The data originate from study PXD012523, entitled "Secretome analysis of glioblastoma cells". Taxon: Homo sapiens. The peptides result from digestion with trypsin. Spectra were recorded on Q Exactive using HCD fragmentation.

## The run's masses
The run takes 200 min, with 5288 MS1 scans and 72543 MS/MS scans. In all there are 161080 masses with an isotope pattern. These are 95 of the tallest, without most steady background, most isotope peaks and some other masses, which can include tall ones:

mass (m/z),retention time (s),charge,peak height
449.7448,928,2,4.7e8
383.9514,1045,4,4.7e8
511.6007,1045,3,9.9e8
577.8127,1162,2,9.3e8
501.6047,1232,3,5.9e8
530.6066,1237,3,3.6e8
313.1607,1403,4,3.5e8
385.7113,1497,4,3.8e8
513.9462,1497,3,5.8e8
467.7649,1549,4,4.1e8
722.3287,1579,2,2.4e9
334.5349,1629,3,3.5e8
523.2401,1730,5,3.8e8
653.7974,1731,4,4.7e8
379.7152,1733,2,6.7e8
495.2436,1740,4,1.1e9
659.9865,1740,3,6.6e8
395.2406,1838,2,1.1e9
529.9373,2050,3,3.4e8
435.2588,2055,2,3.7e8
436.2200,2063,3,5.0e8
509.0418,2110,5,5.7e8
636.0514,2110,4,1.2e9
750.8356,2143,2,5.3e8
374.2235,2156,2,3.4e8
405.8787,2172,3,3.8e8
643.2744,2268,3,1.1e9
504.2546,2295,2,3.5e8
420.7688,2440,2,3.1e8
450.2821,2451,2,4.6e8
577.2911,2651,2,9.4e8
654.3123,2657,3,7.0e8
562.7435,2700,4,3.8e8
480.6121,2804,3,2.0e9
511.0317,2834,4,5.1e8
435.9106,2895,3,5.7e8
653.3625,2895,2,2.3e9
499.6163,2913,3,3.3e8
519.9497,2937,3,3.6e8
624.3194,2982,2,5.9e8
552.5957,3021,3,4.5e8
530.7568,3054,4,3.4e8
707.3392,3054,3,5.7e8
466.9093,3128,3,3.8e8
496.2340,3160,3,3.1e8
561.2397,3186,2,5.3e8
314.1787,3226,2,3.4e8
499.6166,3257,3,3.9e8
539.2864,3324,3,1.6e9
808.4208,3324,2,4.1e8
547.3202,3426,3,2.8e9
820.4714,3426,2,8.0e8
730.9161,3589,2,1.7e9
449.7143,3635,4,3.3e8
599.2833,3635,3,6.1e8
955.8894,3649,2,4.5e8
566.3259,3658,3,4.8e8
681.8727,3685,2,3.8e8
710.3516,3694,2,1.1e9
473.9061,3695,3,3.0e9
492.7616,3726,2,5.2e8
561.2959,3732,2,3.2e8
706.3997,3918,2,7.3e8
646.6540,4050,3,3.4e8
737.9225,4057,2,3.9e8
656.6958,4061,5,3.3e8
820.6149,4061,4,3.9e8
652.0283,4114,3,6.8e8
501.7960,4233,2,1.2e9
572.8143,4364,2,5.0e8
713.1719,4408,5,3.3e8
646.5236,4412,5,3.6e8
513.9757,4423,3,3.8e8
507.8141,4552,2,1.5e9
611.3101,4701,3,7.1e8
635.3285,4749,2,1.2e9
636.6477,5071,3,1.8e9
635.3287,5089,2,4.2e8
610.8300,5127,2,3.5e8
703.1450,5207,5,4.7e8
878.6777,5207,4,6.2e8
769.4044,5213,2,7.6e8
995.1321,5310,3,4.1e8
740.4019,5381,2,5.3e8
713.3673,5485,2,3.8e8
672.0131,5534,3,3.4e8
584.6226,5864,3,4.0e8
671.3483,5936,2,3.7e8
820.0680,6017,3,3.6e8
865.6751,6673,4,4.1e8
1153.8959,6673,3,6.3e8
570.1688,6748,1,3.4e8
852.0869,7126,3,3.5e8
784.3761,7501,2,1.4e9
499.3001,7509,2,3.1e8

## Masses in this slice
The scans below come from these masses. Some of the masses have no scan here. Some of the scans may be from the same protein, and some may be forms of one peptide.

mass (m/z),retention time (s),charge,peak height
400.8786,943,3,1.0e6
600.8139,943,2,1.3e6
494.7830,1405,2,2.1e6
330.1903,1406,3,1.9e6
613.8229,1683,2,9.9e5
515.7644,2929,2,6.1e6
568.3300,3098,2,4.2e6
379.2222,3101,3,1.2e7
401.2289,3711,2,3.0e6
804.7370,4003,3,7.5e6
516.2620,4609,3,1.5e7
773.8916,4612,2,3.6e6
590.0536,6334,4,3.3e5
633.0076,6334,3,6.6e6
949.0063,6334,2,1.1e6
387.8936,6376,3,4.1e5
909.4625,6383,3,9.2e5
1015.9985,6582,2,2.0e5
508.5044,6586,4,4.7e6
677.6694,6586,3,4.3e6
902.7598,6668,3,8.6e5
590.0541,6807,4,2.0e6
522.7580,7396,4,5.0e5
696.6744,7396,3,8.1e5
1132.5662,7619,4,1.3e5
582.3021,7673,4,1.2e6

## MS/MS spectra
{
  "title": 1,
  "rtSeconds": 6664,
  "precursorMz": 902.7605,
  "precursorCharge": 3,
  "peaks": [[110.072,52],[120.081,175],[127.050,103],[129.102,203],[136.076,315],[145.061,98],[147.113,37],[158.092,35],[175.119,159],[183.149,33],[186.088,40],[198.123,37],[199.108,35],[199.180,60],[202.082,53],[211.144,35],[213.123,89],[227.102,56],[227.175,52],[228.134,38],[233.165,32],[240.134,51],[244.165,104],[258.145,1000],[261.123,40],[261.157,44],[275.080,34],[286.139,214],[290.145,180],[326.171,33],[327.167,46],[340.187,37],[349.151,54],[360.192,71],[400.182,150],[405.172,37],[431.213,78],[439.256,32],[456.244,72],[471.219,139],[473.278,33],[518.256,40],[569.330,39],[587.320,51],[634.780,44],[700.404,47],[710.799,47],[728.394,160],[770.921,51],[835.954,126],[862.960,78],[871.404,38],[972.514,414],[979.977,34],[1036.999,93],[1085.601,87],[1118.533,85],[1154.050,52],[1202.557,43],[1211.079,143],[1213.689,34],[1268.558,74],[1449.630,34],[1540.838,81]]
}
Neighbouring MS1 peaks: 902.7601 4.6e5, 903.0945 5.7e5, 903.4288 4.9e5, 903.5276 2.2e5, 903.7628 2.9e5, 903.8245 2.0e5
Possible identities:
* [Carbamidomethyl]-DINAYNC[Carbamidomethyl]EEPTEKLPFPIIDDR (0.70)
* something unlisted (0.30)
Annotated peaks:
- 175.119: y1+
- 290.145: y2+
- 405.172: y3+
- 518.256: y4+
- 728.394: y6+
- 972.514: y8+
- 1085.601: y9+
- 1213.689: y10+
- 1540.838: y13+
- 770.921: y13++
- 979.977: y16++
- 1036.999: y17++
- 1118.533: y18++
- 1154.050: y19++
- 1211.079: y20++
- 286.139: b2+
- 400.182: b3+
- 471.219: b4+
- 158.092: y1-NH3+
- 1202.557: y20-NH3++
- 145.061: a1+
- 258.145: a2+
- 183.149: int(LP-CO)
- 186.088: int(NA)
- 199.108: int(PT)
- 199.180: int(II-CO)
- 211.144: int(LP)
- 227.102: int(EP)
- 227.175: int(II)
- 228.134: int(IN)
- 275.080: int(NC[Carbamidomethyl])
- 349.151: int(NAY)
- 439.256: int(PIID)
- 456.244: int(PTEK)
- 569.330: int(PTEKL)
- 120.081: imm(F)
- 136.076: imm(Y)

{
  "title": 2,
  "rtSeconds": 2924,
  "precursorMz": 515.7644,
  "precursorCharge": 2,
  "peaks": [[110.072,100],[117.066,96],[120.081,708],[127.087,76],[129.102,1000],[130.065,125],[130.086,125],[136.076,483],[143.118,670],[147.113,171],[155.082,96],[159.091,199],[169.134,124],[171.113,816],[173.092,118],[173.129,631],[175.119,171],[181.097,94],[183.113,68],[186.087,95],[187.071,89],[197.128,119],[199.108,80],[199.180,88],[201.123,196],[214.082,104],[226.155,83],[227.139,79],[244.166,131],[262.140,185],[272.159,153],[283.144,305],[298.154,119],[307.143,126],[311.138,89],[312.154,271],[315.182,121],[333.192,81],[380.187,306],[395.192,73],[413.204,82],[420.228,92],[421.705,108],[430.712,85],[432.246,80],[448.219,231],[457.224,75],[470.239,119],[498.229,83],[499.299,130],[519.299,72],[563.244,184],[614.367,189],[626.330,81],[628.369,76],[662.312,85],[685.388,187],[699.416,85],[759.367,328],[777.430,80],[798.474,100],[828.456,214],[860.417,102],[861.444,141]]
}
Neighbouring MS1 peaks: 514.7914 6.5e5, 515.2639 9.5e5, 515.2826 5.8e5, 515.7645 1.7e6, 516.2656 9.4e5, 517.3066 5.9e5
Possible identities:
* VATPVDWKD (0.99)
Annotated peaks:
- 262.140: y2+
- 448.219: y3+
- 563.244: y4+
- 662.312: y5+
- 759.367: y6+
- 380.187: y6++
- 860.417: y7+
- 430.712: y7++
- 171.113: b2+
- 272.159: b3+
- 421.705: y7-H2O++
- 457.224: y8-H2O++
- 143.118: a2+
- 244.166: a3+
- 312.154: int(PVD)
- 413.204: int(TPVD)
- 626.330: int(PVDWK)
- 159.091: imm(W)

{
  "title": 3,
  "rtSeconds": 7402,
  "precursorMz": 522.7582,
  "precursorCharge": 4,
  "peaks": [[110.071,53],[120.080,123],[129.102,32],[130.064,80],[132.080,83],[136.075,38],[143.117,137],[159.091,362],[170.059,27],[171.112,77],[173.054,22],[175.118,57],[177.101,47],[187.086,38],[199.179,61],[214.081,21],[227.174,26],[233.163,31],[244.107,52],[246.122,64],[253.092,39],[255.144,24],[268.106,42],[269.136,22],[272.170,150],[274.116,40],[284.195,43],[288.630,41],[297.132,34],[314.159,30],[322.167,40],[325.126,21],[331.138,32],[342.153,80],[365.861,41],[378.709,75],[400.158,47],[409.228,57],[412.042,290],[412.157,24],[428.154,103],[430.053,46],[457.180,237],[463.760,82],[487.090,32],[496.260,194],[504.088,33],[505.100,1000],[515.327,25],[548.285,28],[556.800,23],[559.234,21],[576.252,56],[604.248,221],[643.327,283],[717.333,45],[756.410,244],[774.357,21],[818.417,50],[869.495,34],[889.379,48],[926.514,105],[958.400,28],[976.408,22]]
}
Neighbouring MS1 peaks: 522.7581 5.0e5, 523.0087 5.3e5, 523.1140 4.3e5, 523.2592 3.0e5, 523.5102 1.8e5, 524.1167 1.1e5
Possible identities:
* [Carbamidomethyl]-FHDFLGDSWGILFSHPR (0.40)
* FH[Carbamidomethyl]DFLGDSWGILFSHPR (0.30)
* something unlisted (0.30)
Annotated peaks, taking the likeliest candidate:
- 175.118: y1+
- 272.170: y2+
- 409.228: y3+
- 496.260: y4+
- 643.327: y5+
- 322.167: y5++
- 756.410: y6+
- 378.709: y6++
- 869.495: y7+
- 926.514: y8+
- 463.760: y8++
- 556.800: y9++
- 342.153: b2+
- 457.180: b3+
- 604.248: b4+
- 717.333: b5+
- 774.357: b6+
- 889.379: b7+
- 976.408: b8+
- 255.144: y2-NH3+
- 548.285: y9-NH3++
- 958.400: b8-H2O+
- 177.101: a1+
- 314.159: a2+
- 576.252: a4+
- 143.117: int(LG-CO)
- 171.112: int(LG)
- 173.054: int(GD)
- 199.179: int(IL-CO)
- 227.174: int(IL)
- 244.107: int(WG)
- 246.122: int(SW-CO)
- 253.092: int(HD)
- 274.116: int(SW)
- 284.195: int(GIL)
- 331.138: int(SWG)
- 400.158: int(HDF)
- 110.071: imm(H)
- 120.080: imm(F)
- 159.091: imm(W)

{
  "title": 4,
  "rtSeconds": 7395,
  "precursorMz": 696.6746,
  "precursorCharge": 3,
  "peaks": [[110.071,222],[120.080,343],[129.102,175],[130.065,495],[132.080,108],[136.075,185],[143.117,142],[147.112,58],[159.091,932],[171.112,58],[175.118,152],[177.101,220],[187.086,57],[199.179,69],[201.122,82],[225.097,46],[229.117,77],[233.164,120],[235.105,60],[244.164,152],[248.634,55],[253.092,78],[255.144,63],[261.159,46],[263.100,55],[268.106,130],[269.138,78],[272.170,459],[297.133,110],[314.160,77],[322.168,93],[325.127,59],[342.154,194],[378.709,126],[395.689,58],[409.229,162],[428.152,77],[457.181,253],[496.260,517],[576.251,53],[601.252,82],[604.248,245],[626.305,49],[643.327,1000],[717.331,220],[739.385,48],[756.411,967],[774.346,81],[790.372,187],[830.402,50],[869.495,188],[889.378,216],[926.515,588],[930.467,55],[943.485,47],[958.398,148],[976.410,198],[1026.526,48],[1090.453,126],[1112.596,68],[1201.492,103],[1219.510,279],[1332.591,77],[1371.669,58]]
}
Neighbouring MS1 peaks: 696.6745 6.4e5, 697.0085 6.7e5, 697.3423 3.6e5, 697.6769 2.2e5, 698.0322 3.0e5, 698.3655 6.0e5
Possible identities:
* [Carbamidomethyl]-FHDFLGDSWGILFSHPR (0.45)
* FH[Carbamidomethyl]DFLGDSWGILFSHPR (0.30)
* something unlisted (0.25)
Annotated peaks, taking the likeliest candidate:
- 175.118: y1+
- 272.170: y2+
- 409.229: y3+
- 496.260: y4+
- 248.634: y4++
- 643.327: y5+
- 322.168: y5++
- 756.411: y6+
- 378.709: y6++
- 869.495: y7+
- 926.515: y8+
- 1112.596: y9+
- 1371.669: y12+
- 342.154: b2+
- 457.181: b3+
- 604.248: b4+
- 717.331: b5+
- 774.346: b6+
- 889.378: b7+
- 976.410: b8+
- 1219.510: b10+
- 1332.591: b11+
- 255.144: y2-NH3+
- 626.305: y5-NH3+
- 739.385: y6-NH3+
- 958.398: b8-H2O+
- 1201.492: b10-H2O+
- 601.252: b10-H2O++
- 177.101: a1+
- 314.160: a2+
- 576.251: a4+
- 143.117: int(LG-CO)
- 171.112: int(LG)
- 225.097: int(SH)
- 233.164: int(FL-CO)
- 235.105: int(FS)
- 253.092: int(HD)
- 261.159: int(FL)
- 263.100: int(DF)
- 110.071: imm(H)
- 120.080: imm(F)
- 159.091: imm(W)

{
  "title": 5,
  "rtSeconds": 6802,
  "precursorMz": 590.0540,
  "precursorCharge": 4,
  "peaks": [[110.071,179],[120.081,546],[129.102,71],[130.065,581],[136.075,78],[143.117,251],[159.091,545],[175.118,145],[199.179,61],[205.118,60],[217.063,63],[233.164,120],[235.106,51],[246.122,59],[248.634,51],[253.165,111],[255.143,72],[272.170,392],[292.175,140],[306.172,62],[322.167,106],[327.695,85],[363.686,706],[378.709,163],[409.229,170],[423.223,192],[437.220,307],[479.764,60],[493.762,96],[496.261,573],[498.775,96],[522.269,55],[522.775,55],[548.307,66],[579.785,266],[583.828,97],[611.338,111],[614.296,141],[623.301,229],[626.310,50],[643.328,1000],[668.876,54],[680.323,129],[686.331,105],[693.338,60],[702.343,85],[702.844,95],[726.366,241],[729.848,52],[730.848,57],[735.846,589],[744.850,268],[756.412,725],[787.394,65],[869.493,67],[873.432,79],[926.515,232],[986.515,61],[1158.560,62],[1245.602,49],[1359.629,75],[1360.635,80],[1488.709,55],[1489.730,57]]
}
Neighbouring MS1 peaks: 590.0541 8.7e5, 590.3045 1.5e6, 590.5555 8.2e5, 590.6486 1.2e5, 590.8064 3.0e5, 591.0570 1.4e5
Possible identities:
* IRFH[Carbamidomethyl]DFLGDSWGILFSHPR (0.40)
* [Carbamidomethyl]-IRFHDFLGDSWGILFSHPR (0.30)
* something unlisted (0.30)
Annotated peaks, taking the likeliest candidate:
- 175.118: y1+
- 272.170: y2+
- 409.229: y3+
- 205.118: y3++
- 496.261: y4+
- 248.634: y4++
- 643.328: y5+
- 322.167: y5++
- 756.412: y6+
- 378.709: y6++
- 869.493: y7+
- 926.515: y8+
- 611.338: b4+
- 306.172: b4++
- 726.366: b5+
- 363.686: b5++
- 873.432: b6+
- 437.220: b6++
- 986.515: b7+
- 493.762: b7++
- 522.269: b8++
- 1158.560: b9+
- 579.785: b9++
- 1245.602: b10+
- 623.301: b10++
- 744.850: b12++
- 255.143: y2-NH3+
- 253.165: b2-NH3+
- 614.296: b10-H2O++
- 735.846: b12-H2O++
- 235.106: int(FS)
- 110.071: imm(H)
- 120.081: imm(F)
- 159.091: imm(W)
- 522.775: b8++ M+1

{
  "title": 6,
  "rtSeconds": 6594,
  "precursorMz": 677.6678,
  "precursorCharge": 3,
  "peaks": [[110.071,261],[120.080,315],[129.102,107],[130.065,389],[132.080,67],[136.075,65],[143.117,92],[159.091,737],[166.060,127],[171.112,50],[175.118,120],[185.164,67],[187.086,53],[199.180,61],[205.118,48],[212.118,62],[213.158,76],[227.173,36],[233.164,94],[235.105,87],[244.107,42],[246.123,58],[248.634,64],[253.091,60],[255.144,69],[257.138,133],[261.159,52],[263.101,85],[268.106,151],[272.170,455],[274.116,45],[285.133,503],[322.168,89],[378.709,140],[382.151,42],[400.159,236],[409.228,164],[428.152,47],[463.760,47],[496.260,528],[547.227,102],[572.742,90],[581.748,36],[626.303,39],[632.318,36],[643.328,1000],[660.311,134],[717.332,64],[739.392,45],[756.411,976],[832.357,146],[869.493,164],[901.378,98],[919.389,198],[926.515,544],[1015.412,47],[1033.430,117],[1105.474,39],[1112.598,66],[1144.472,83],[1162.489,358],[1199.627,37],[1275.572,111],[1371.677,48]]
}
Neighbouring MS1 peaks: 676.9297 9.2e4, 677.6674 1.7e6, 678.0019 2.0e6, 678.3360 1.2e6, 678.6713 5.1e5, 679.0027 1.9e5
Possible identities:
* FHDFLGDSWGILFSHPR (0.99)
Annotated peaks:
- 175.118: y1+
- 272.170: y2+
- 409.228: y3+
- 205.118: y3++
- 496.260: y4+
- 248.634: y4++
- 643.328: y5+
- 322.168: y5++
- 756.411: y6+
- 378.709: y6++
- 869.493: y7+
- 926.515: y8+
- 463.760: y8++
- 1112.598: y9+
- 1199.627: y10+
- 1371.677: y12+
- 285.133: b2+
- 400.159: b3+
- 547.227: b4+
- 274.116: b4++
- 660.311: b5+
- 717.332: b6+
- 832.357: b7+
- 919.389: b8+
- 1105.474: b9+
- 1162.489: b10+
- 581.748: b10++
- 1275.572: b11+
- 255.144: y2-NH3+
- 626.303: y5-NH3+
- 382.151: b3-H2O+
- 901.378: b8-H2O+
- 1144.472: b10-H2O+
- 572.742: b10-H2O++
- 257.138: a2+
- 632.318: a5+
- 143.117: int(LG-CO)
- 171.112: int(LG)
- 199.180: int(IL-CO)
- 227.173: int(IL)
- 233.164: int(FL-CO)
- 235.105: int(FS)
- 244.107: int(WG)
- 253.091: int(HD)
- 261.159: int(FL)
- 263.101: int(DF)
- 110.071: imm(H)
- 120.080: imm(F)
- 159.091: imm(W)

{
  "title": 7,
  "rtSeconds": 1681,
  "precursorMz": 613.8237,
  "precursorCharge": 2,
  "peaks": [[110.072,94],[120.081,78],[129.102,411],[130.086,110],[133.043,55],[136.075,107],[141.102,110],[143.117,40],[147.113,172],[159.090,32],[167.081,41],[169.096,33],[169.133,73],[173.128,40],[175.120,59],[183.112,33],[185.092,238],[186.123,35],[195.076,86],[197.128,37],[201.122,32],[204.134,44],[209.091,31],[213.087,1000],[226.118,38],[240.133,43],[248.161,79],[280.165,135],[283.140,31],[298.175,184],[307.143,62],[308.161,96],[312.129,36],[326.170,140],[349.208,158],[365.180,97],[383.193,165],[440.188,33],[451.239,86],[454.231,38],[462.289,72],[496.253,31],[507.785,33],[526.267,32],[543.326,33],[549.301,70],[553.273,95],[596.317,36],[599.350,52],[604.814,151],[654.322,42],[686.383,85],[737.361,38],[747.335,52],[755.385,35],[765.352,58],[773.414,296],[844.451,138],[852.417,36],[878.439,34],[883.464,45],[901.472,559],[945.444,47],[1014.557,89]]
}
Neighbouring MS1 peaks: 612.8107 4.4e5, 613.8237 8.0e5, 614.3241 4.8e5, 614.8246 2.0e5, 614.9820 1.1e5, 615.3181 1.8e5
Possible identities:
* [Delta:H(2)C(2)]-EGLGASSHITTK (0.65)
* something unlisted (0.35)
Annotated peaks:
- 147.113: y1+
- 248.161: y2+
- 349.208: y3+
- 462.289: y4+
- 599.350: y5+
- 686.383: y6+
- 773.414: y7+
- 844.451: y8+
- 901.472: y9+
- 451.239: y9++
- 1014.557: y10+
- 507.785: y10++
- 213.087: b2+
- 326.170: b3+
- 383.193: b4+
- 454.231: b5+
- 765.352: b8+
- 878.439: b9+
- 129.102: y1-H2O+
- 130.086: y1-NH3+
- 883.464: y9-H2O+
- 195.076: b2-H2O+
- 308.161: b3-H2O+
- 365.180: b4-H2O+
- 747.335: b8-H2O+
- 185.092: a2+
- 298.175: a3+
- 737.361: a8+
- 604.814: precursor-H2O++
- 312.129: int(SSH)
- 110.072: imm(H)

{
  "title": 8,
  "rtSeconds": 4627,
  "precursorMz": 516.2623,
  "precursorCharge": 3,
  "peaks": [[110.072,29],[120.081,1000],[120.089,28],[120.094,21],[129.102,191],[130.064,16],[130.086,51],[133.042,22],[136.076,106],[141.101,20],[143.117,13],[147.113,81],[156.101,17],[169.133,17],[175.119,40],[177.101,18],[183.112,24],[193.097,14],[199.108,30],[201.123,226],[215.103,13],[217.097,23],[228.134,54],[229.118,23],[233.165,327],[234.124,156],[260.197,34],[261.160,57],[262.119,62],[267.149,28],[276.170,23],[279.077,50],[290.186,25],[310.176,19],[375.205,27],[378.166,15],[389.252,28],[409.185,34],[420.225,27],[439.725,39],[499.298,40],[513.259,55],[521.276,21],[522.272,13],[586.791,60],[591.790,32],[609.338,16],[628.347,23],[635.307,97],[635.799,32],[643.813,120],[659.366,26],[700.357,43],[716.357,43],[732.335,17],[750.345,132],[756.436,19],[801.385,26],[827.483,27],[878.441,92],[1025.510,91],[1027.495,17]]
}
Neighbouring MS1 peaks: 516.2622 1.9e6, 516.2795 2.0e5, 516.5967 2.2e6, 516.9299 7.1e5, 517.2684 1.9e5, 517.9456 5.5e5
Possible identities:
* FLNFFKDNTC[Carbamidomethyl]LK (0.99)
Annotated peaks:
- 147.113: y1+
- 260.197: y2+
- 420.225: y3+
- 521.276: y4+
- 750.345: y6+
- 878.441: y7+
- 439.725: y7++
- 1025.510: y8+
- 513.259: y8++
- 586.791: y9++
- 643.813: y10++
- 700.357: y11++
- 261.160: b2+
- 375.205: b3+
- 522.272: b4+
- 129.102: y1-H2O+
- 130.086: y1-NH3+
- 732.335: y6-H2O+
- 233.165: a2+
- 228.134: int(LN)
- 234.124: int(NF-CO)
- 262.119: int(NF)
- 276.170: int(FK)
- 409.185: int(NFF)
- 120.081: imm(F)
- 133.042: imm(C(cam))

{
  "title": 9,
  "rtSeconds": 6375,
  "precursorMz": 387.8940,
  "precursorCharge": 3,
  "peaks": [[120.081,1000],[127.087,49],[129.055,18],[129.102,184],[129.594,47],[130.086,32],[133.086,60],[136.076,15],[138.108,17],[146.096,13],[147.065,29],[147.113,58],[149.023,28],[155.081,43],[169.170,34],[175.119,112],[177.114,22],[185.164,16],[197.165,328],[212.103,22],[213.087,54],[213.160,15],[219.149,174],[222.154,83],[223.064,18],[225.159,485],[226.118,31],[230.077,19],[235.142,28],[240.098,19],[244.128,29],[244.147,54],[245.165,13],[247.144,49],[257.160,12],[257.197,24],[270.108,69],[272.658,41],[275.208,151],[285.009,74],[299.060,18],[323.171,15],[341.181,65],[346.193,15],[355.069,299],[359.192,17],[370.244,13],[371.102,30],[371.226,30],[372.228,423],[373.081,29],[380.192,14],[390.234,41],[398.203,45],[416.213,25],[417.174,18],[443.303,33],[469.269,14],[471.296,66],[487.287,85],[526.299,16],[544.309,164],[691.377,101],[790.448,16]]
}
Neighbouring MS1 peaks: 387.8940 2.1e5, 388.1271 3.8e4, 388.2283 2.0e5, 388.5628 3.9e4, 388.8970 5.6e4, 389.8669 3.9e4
Possible identities:
* [Delta:H(2)C(2)]-VVFVFGPDKK (0.85)
* something unlisted (0.15)
Annotated peaks:
- 147.113: y1+
- 275.208: y2+
- 138.108: y2++
- 390.234: y3+
- 487.287: y4+
- 244.147: y4++
- 544.309: y5+
- 272.658: y5++
- 691.377: y6+
- 346.193: y6++
- 790.448: y7+
- 225.159: b2+
- 372.228: b3+
- 471.296: b4+
- 129.102: y1-H2O+
- 130.086: y1-NH3+
- 257.197: y2-H2O+
- 129.594: y2-NH3++
- 235.142: y4-H2O++
- 526.299: y5-H2O+
- 197.165: a2+
- 443.303: a4+
- 127.087: int(GP-CO)
- 155.081: int(GP)
- 213.087: int(PD)
- 219.149: int(VF-CO)
- 244.128: int(DK)
- 247.144: int(VF)
- 270.108: int(GPD)
- 341.181: int(PDK)
- 398.203: int(GPDK)
- 417.174: int(FGPD)
- 120.081: imm(F)

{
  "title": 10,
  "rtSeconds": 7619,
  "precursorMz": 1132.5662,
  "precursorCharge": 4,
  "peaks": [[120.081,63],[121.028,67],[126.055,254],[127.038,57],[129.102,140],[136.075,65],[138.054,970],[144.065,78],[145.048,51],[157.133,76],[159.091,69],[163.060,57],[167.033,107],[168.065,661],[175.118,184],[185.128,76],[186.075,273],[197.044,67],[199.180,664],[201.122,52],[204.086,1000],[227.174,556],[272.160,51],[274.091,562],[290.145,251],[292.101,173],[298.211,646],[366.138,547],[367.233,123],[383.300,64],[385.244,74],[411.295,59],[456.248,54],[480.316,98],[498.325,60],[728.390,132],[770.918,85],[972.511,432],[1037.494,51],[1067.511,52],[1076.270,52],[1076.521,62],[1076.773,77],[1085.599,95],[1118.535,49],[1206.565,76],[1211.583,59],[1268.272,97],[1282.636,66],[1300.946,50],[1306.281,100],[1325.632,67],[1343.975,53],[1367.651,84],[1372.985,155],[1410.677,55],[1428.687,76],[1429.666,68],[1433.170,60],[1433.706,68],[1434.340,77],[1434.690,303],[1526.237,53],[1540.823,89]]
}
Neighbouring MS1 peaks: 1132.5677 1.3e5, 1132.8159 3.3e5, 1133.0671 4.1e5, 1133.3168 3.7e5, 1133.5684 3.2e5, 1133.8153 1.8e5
Possible identities:
* LIALSIDSVEDHLAWSKDINAYNC[Carbamidomethyl]EEPTEKLPFPIIDDR (0.90)
Annotated peaks:
- 175.118: y1+
- 290.145: y2+
- 728.390: y6+
- 972.511: y8+
- 1085.599: y9+
- 1540.823: y13+
- 770.918: y13++
- 1118.535: y18++
- 1306.281: y33+++
- 1343.975: y34+++
- 1372.985: y35+++
- 1410.677: y36+++
- 1434.340: y37+++
- 227.174: b2+
- 298.211: b3+
- 411.295: b4+
- 498.325: b5+
- 1429.666: b25++
- 480.316: b5-H2O+
- 199.180: a2+
- 383.300: a4+
- 272.160: int(ALS)
- 385.244: int(IALS)
- 120.081: imm(F)
- 136.075: imm(Y)
- 159.091: imm(W)

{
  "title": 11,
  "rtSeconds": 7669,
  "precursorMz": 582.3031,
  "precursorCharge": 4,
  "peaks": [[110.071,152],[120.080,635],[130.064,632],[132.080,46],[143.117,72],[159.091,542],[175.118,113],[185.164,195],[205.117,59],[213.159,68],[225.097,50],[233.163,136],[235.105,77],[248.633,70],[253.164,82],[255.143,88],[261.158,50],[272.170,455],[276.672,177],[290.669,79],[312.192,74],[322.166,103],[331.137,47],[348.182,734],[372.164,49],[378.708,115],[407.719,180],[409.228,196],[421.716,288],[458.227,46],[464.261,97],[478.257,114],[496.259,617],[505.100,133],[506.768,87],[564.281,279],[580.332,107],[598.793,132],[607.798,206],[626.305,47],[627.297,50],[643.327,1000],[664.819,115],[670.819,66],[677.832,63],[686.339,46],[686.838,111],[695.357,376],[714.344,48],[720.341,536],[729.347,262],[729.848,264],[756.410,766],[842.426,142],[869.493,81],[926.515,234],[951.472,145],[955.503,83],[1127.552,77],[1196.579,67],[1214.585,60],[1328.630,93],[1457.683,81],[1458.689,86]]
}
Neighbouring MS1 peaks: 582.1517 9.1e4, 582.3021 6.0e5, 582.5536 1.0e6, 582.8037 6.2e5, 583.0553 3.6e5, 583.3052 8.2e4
Relative to scan 6, the neutral mass is about 295.20 Da heavier. The peaks in common include scan 6's y4+, y4++, y5+, y5++, y6+, y6++, y7+ and y8+. Shifted by that mass, divided by the ion's charge: scan 6's b2+ to 580.332 (b4+ here), b3+ to 695.357 (b5+ here), b4+ to 842.426 (b6+ here), b4++ to 421.716 (b6++ here), b5+ to 955.503 (b7+ here).
Possible identities:
* [Delta:H(2)C(2)]-IRFHDFLGDSWGILFSHPR (0.80)
* something unlisted (0.20)
Annotated peaks:
- 175.118: y1+
- 272.170: y2+
- 409.228: y3+
- 205.117: y3++
- 496.259: y4+
- 248.633: y4++
- 643.327: y5+
- 322.166: y5++
- 756.410: y6+
- 378.708: y6++
- 869.493: y7+
- 926.515: y8+
- 686.339: y12++
- 580.332: b4+
- 290.669: b4++
- 695.357: b5+
- 348.182: b5++
- 842.426: b6+
- 421.716: b6++
- 955.503: b7+
- 478.257: b7++
- 506.768: b8++
- 1127.552: b9+
- 564.281: b9++
- 1214.585: b10+
- 607.798: b10++
- 1457.683: b12+
- 729.347: b12++
- 255.143: y2-NH3+
- 626.305: y5-NH3+
- 677.832: y12-NH3++
- 1196.579: b10-H2O+
- 598.793: b10-H2O++
- 720.341: b12-H2O++
- 225.097: int(SH)
- 233.163: int(FL-CO)
- 235.105: int(FS)
- 261.158: int(FL)
- 331.137: int(SWG)
- 372.164: int(FSH)
- 110.071: imm(H)
- 120.080: imm(F)
- 159.091: imm(W)
- 729.848: b12++ M+1
- 1458.689: b12+ M+1

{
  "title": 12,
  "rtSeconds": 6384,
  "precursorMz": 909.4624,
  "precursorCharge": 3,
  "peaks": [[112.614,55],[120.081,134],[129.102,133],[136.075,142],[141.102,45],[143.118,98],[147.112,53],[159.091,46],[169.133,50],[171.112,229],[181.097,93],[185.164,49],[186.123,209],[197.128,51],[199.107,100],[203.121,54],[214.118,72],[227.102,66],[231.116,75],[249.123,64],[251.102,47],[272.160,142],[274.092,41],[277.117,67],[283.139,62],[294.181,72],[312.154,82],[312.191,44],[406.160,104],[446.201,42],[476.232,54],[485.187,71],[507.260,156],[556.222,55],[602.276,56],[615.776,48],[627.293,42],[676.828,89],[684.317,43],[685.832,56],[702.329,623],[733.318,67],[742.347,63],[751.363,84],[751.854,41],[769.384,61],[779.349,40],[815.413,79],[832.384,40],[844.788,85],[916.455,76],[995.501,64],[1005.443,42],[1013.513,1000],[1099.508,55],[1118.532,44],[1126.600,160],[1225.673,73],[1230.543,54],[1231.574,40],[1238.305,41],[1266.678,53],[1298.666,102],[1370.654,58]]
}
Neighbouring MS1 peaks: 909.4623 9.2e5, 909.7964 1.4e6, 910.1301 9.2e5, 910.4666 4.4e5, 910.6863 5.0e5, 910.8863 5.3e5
Possible identities:
* VATPVDWKDGDSVMVLPTIPEEEAK (0.99)
Annotated peaks:
- 147.112: y1+
- 476.232: y4+
- 702.329: y6+
- 815.413: y7+
- 916.455: y8+
- 1013.513: y9+
- 507.260: y9++
- 1126.600: y10+
- 1225.673: y11+
- 171.112: b2+
- 272.160: b3+
- 769.384: b7+
- 1370.654: b13+
- 685.832: b13++
- 129.102: y1-H2O+
- 684.317: y6-H2O+
- 627.293: b12-H2O++
- 676.828: b13-H2O++
- 742.347: b14-H2O++
- 143.118: a2+
- 169.133: int(PV-CO)
- 181.097: int(TP-H2O)
- 197.128: int(PV)
- 199.107: int(TP)
- 203.121: int(VM-CO)
- 227.102: int(PE)
- 231.116: int(VM)
- 294.181: int(LPT-H2O)
- 312.154: int(PVD)
- 312.191: int(LPT)
- 485.187: int(PEEE)
- 556.222: int(PEEEA)
- 159.091: imm(W)

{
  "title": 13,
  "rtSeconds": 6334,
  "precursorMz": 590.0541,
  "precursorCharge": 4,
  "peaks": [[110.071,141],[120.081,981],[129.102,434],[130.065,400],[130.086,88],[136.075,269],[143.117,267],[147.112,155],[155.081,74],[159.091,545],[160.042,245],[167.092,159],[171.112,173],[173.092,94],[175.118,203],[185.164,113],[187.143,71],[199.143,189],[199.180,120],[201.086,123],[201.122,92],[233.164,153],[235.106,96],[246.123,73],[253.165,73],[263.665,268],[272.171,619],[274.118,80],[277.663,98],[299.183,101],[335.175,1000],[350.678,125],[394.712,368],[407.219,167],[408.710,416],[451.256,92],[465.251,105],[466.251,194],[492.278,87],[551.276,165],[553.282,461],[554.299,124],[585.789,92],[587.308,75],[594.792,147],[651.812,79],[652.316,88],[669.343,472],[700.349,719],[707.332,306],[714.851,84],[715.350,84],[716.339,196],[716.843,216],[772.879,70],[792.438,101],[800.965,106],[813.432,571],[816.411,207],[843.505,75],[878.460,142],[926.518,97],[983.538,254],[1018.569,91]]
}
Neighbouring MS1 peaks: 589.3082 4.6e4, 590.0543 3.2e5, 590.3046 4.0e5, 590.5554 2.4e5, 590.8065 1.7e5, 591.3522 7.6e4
Possible identities:
* IRFHDFLGDSWGILFSH[Carbamidomethyl]PR (0.90)
Annotated peaks:
- 175.118: y1+
- 272.171: y2+
- 466.251: y3+
- 553.282: y4+
- 700.349: y5+
- 350.678: y5++
- 813.432: y6+
- 407.219: y6++
- 926.518: y7+
- 983.538: y8+
- 492.278: y8++
- 714.851: y12++
- 277.663: b4++
- 669.343: b5+
- 335.175: b5++
- 816.411: b6+
- 408.710: b6++
- 465.251: b7++
- 551.276: b9++
- 594.792: b10++
- 716.339: b12++
- 772.879: b13++
- 253.165: b2-NH3+
- 652.316: b5-NH3+
- 707.332: b12-H2O++
- 585.789: precursor-NH3++++
- 143.117: int(LG-CO)
- 171.112: int(LG)
- 235.106: int(FS)
- 246.123: int(SW-CO)
- 274.118: int(SW)
- 110.071: imm(H)
- 120.081: imm(F)
- 159.091: imm(W)
- 715.350: y12++ M+1
- 716.843: b12++ M+1

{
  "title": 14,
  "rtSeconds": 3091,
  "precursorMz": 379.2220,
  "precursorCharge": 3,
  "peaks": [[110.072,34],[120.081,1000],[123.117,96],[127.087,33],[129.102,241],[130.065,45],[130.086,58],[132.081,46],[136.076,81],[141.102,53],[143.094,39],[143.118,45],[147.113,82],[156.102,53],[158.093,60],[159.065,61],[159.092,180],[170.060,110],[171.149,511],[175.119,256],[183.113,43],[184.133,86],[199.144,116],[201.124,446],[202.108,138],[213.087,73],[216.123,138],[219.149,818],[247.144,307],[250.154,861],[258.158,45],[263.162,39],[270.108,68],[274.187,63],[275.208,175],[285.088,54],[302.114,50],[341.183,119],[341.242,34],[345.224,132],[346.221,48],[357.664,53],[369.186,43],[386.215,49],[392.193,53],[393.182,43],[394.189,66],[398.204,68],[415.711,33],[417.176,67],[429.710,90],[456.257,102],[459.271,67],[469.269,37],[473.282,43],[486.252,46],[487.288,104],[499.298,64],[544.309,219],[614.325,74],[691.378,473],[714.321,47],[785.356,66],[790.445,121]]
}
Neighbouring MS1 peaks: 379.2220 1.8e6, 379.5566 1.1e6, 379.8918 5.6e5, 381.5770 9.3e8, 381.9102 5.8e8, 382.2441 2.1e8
Against scan 9, the neutral mass is about 26.02 Da lighter. Recurring here: scan 9's y1+, y2+, y4+, y5+, y6+ and y7+. Moved by the same mass: scan 9's b2+ to 199.144.
Possible identities:
* VVFVFGPDKK (0.99)
Annotated peaks:
- 147.113: y1+
- 275.208: y2+
- 487.288: y4+
- 544.309: y5+
- 691.378: y6+
- 790.445: y7+
- 199.144: b2+
- 129.102: y1-H2O+
- 130.086: y1-NH3+
- 171.149: a2+
- 270.108: int(GPD)
- 341.183: int(PDK)
- 398.204: int(GPDK)
- 417.176: int(FGPD)
- 120.081: imm(F)

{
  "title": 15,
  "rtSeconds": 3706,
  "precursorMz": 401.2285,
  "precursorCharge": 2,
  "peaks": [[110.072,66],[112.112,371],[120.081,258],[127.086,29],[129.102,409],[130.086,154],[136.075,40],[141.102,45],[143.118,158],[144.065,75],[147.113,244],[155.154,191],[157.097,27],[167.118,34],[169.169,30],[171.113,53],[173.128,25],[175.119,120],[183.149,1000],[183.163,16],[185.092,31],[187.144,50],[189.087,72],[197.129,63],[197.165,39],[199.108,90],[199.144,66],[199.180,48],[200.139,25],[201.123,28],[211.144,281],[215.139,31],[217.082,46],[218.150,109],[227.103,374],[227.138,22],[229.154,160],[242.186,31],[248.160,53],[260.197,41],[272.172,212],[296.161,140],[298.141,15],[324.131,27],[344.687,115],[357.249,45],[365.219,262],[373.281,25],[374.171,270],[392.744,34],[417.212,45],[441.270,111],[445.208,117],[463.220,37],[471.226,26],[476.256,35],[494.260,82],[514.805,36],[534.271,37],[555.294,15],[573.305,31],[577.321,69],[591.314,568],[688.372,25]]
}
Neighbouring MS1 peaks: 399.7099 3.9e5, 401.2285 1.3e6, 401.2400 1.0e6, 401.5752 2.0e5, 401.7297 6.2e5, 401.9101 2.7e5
Possible identities: unassigned

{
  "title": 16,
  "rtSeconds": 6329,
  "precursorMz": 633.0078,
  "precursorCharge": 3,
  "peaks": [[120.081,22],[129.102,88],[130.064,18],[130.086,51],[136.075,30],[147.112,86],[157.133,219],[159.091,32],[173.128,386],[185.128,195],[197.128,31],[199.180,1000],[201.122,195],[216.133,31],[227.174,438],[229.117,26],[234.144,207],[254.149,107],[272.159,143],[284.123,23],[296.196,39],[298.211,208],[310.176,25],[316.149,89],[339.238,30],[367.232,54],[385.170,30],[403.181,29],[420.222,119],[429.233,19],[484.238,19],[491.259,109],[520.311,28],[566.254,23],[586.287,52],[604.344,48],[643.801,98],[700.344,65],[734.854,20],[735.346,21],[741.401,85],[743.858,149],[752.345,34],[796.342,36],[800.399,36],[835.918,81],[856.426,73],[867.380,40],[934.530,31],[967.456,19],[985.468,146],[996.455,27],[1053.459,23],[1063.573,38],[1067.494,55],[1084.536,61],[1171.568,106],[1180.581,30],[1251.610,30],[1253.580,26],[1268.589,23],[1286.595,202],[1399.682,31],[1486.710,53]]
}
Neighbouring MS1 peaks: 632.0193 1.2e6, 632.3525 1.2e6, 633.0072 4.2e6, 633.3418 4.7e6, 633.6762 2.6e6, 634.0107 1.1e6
Possible identities:
* LIALSIDSVEDHLAWSK (0.99)
Annotated peaks:
- 147.112: y1+
- 234.144: y2+
- 420.222: y3+
- 491.259: y4+
- 604.344: y5+
- 741.401: y6+
- 856.426: y7+
- 985.468: y8+
- 1084.536: y9+
- 1171.568: y10+
- 586.287: y10++
- 1286.595: y11+
- 643.801: y11++
- 1399.682: y12+
- 700.344: y12++
- 1486.710: y13+
- 743.858: y13++
- 800.399: y14++
- 835.918: y15++
- 227.174: b2+
- 298.211: b3+
- 129.102: y1-H2O+
- 130.086: y1-NH3+
- 216.133: y2-H2O+
- 967.456: y8-H2O+
- 1268.589: y11-H2O+
- 734.854: y13-H2O++
- 735.346: y13-NH3++
- 199.180: a2+
- 157.133: int(IA-CO)
- 173.128: int(LS-CO)
- 185.128: int(IA)
- 201.122: int(LS)
- 229.117: int(ID)
- 254.149: int(ALS-H2O)
- 272.159: int(ALS)
- 316.149: int(SID)
- 403.181: int(SIDS)
- 429.233: int(LSID)
- 159.091: imm(W)

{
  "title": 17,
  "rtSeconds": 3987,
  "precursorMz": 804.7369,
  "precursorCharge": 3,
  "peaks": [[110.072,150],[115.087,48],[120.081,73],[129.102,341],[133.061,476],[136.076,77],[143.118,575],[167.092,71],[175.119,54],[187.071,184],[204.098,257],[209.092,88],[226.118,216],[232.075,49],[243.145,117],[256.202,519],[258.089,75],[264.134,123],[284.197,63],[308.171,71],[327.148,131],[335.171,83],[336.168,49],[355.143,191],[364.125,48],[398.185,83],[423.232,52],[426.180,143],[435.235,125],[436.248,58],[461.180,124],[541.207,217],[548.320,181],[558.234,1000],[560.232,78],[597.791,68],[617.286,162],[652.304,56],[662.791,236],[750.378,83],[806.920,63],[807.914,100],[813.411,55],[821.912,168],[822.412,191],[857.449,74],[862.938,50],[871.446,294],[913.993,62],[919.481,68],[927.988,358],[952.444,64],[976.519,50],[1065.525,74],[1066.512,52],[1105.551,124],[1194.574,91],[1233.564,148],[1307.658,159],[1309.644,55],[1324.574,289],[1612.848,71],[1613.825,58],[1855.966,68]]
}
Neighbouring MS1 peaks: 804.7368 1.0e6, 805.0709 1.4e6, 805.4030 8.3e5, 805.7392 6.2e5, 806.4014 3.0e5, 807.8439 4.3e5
Possible identities:
* NKPLGPAGSENEIPTHVLPPC[Carbamidomethyl]AN (0.98)
Annotated peaks:
- 133.061: y1+
- 204.098: y2+
- 364.125: y3+
- 461.180: y4+
- 558.234: y5+
- 1105.551: y10+
- 243.145: b2+
- 1065.525: b11+
- 1194.574: b12+
- 597.791: b12++
- 1307.658: b13+
- 821.912: b16++
- 871.446: b17++
- 927.988: b18++
- 976.519: b19++
- 187.071: y2-NH3+
- 541.207: y5-NH3+
- 226.118: b2-NH3+
- 862.938: b17-NH3++
- 919.481: b18-NH3++
- 232.075: int(C[Carbamidomethyl]A)
- 258.089: int(PC[Carbamidomethyl])
- 336.168: int(PTH)
- 355.143: int(PPC[Carbamidomethyl])
- 426.180: int(PPC[Carbamidomethyl]A)
- 435.235: int(PTHV)
- 548.320: int(PTHVL)
- 110.072: imm(H)
- 822.412: b16++ M+1

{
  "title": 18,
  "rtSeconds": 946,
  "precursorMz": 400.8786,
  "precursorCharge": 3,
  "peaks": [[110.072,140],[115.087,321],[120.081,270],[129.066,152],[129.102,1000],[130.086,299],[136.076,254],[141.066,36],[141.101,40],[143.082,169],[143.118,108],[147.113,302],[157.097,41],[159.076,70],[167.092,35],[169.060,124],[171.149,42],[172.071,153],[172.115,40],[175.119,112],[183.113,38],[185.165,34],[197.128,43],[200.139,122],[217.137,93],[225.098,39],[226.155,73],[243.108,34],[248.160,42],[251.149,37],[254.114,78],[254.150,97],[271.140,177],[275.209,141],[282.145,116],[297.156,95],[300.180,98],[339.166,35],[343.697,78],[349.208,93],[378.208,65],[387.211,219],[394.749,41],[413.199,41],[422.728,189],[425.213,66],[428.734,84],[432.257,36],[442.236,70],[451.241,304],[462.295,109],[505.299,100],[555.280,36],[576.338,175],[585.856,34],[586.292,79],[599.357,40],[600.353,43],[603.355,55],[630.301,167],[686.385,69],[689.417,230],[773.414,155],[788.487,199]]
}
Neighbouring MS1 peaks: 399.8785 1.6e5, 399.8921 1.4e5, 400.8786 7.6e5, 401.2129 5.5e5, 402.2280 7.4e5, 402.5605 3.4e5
Possible identities:
* EGLGASSHITTK (0.99)
Annotated peaks:
- 147.113: y1+
- 248.160: y2+
- 349.208: y3+
- 462.295: y4+
- 599.357: y5+
- 300.180: y5++
- 686.385: y6+
- 343.697: y6++
- 773.414: y7+
- 387.211: y7++
- 422.728: y8++
- 451.241: y9++
- 129.102: y1-H2O+
- 130.086: y1-NH3+
- 378.208: y7-H2O++
- 442.236: y9-H2O++
- 169.060: b2-H2O+
- 282.145: b3-H2O+
- 339.166: b4-H2O+
- 159.076: a2+
- 425.213: int(SSHI)
- 110.072: imm(H)
Apparently also in the isolation window: AANGVVLATEKK [z=3] - b2+ 143.082, y2+ 275.209, y4+ 505.299, y5+ 576.338, y6+ 689.417, y7+ 788.487

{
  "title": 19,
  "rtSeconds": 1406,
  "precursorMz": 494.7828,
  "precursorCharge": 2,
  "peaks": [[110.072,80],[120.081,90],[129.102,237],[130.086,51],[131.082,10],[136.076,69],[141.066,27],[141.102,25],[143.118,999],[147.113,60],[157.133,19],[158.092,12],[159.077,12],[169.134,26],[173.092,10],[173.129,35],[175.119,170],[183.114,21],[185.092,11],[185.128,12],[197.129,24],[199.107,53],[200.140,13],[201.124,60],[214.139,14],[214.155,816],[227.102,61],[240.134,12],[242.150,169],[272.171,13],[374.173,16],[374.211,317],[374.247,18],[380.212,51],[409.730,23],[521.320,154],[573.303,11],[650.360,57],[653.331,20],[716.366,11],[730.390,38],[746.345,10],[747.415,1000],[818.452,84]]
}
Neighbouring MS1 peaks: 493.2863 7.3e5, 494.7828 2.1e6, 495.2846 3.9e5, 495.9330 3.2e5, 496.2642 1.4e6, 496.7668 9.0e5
Possible identities:
* [Carbamidomethyl]-LAPEFAKR (0.85)
* something unlisted (0.15)
Annotated peaks:
- 175.119: y1+
- 374.247: y3+
- 521.320: y4+
- 650.360: y5+
- 747.415: y6+
- 374.211: y6++
- 818.452: y7+
- 409.730: y7++
- 242.150: b2+
- 158.092: y1-NH3+
- 730.390: y6-NH3+
- 143.118: a1+
- 214.155: a2+
- 199.107: int(PE-CO)
- 200.140: int(AK)
- 227.102: int(PE)
- 374.173: int(PEF)
- 573.303: int(PEFAK)
- 120.081: imm(F)

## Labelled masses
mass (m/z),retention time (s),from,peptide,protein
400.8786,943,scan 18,EGLGASSHITTK,GFRA1
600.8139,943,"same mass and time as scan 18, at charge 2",EGLGASSHITTK,GFRA1
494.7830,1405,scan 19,[Carbamidomethyl]-LAPEFAKR,PRDX6
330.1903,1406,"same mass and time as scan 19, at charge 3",[Carbamidomethyl]-LAPEFAKR,PRDX6
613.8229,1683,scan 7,[Delta:H(2)C(2)]-EGLGASSHITTK (uncertain),"GFRA1, if the peptide is right"
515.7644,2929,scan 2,VATPVDWKD,PRDX6
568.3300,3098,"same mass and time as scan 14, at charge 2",VVFVFGPDKK,PRDX6
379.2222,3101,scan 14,VVFVFGPDKK,PRDX6
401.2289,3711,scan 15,unassigned,-
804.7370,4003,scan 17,NKPLGPAGSENEIPTHVLPPC[Carbamidomethyl]AN,GFRA1
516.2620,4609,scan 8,FLNFFKDNTC[Carbamidomethyl]LK,GFRA1
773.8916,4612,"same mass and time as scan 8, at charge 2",FLNFFKDNTC[Carbamidomethyl]LK,GFRA1
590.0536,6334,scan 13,IRFHDFLGDSWGILFSH[Carbamidomethyl]PR,PRDX6
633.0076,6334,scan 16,LIALSIDSVEDHLAWSK,PRDX6
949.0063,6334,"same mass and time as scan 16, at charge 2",LIALSIDSVEDHLAWSK,PRDX6
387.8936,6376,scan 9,[Delta:H(2)C(2)]-VVFVFGPDKK,PRDX6
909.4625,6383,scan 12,VATPVDWKDGDSVMVLPTIPEEEAK,PRDX6
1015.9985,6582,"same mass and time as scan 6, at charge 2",FHDFLGDSWGILFSHPR,PRDX6
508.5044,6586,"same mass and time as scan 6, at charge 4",FHDFLGDSWGILFSHPR,PRDX6
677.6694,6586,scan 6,FHDFLGDSWGILFSHPR,PRDX6
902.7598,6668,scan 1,[Carbamidomethyl]-DINAYNC[Carbamidomethyl]EEPTEKLPFPIIDDR (uncertain),"PRDX6, if the peptide is right"
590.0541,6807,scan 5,IRFH[Carbamidomethyl]DFLGDSWGILFSHPR (only a guess),"PRDX6, if the peptide is right"
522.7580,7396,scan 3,[Carbamidomethyl]-FHDFLGDSWGILFSHPR (only a guess),"PRDX6, if the peptide is right"
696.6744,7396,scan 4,[Carbamidomethyl]-FHDFLGDSWGILFSHPR (only a guess),"PRDX6, if the peptide is right"
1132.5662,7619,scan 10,LIALSIDSVEDHLAWSKDINAYNC[Carbamidomethyl]EEPTEKLPFPIIDDR,PRDX6
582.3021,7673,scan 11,[Delta:H(2)C(2)]-IRFHDFLGDSWGILFSHPR (uncertain),"PRDX6, if the peptide is right"

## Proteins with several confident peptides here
- Scans 2, 6, 9, 10, 12, 13, 14, 16 and 19: 8 peptides of Peroxiredoxin-6 (PRDX6, P30041). These scans cover residues 23-41, 57-64, 68-106, 133-142 and 175-199 of its 224 residues. Scans 1, 3, 4, 5 and 11 may belong here too.
- Scans 8, 17 and 18: 3 peptides of GDNF family receptor alpha-1 (GFRA1, P56159). These scans cover residues 328-339, 375-397 and 423-434 of its 465 residues. Scan 7 may belong here too.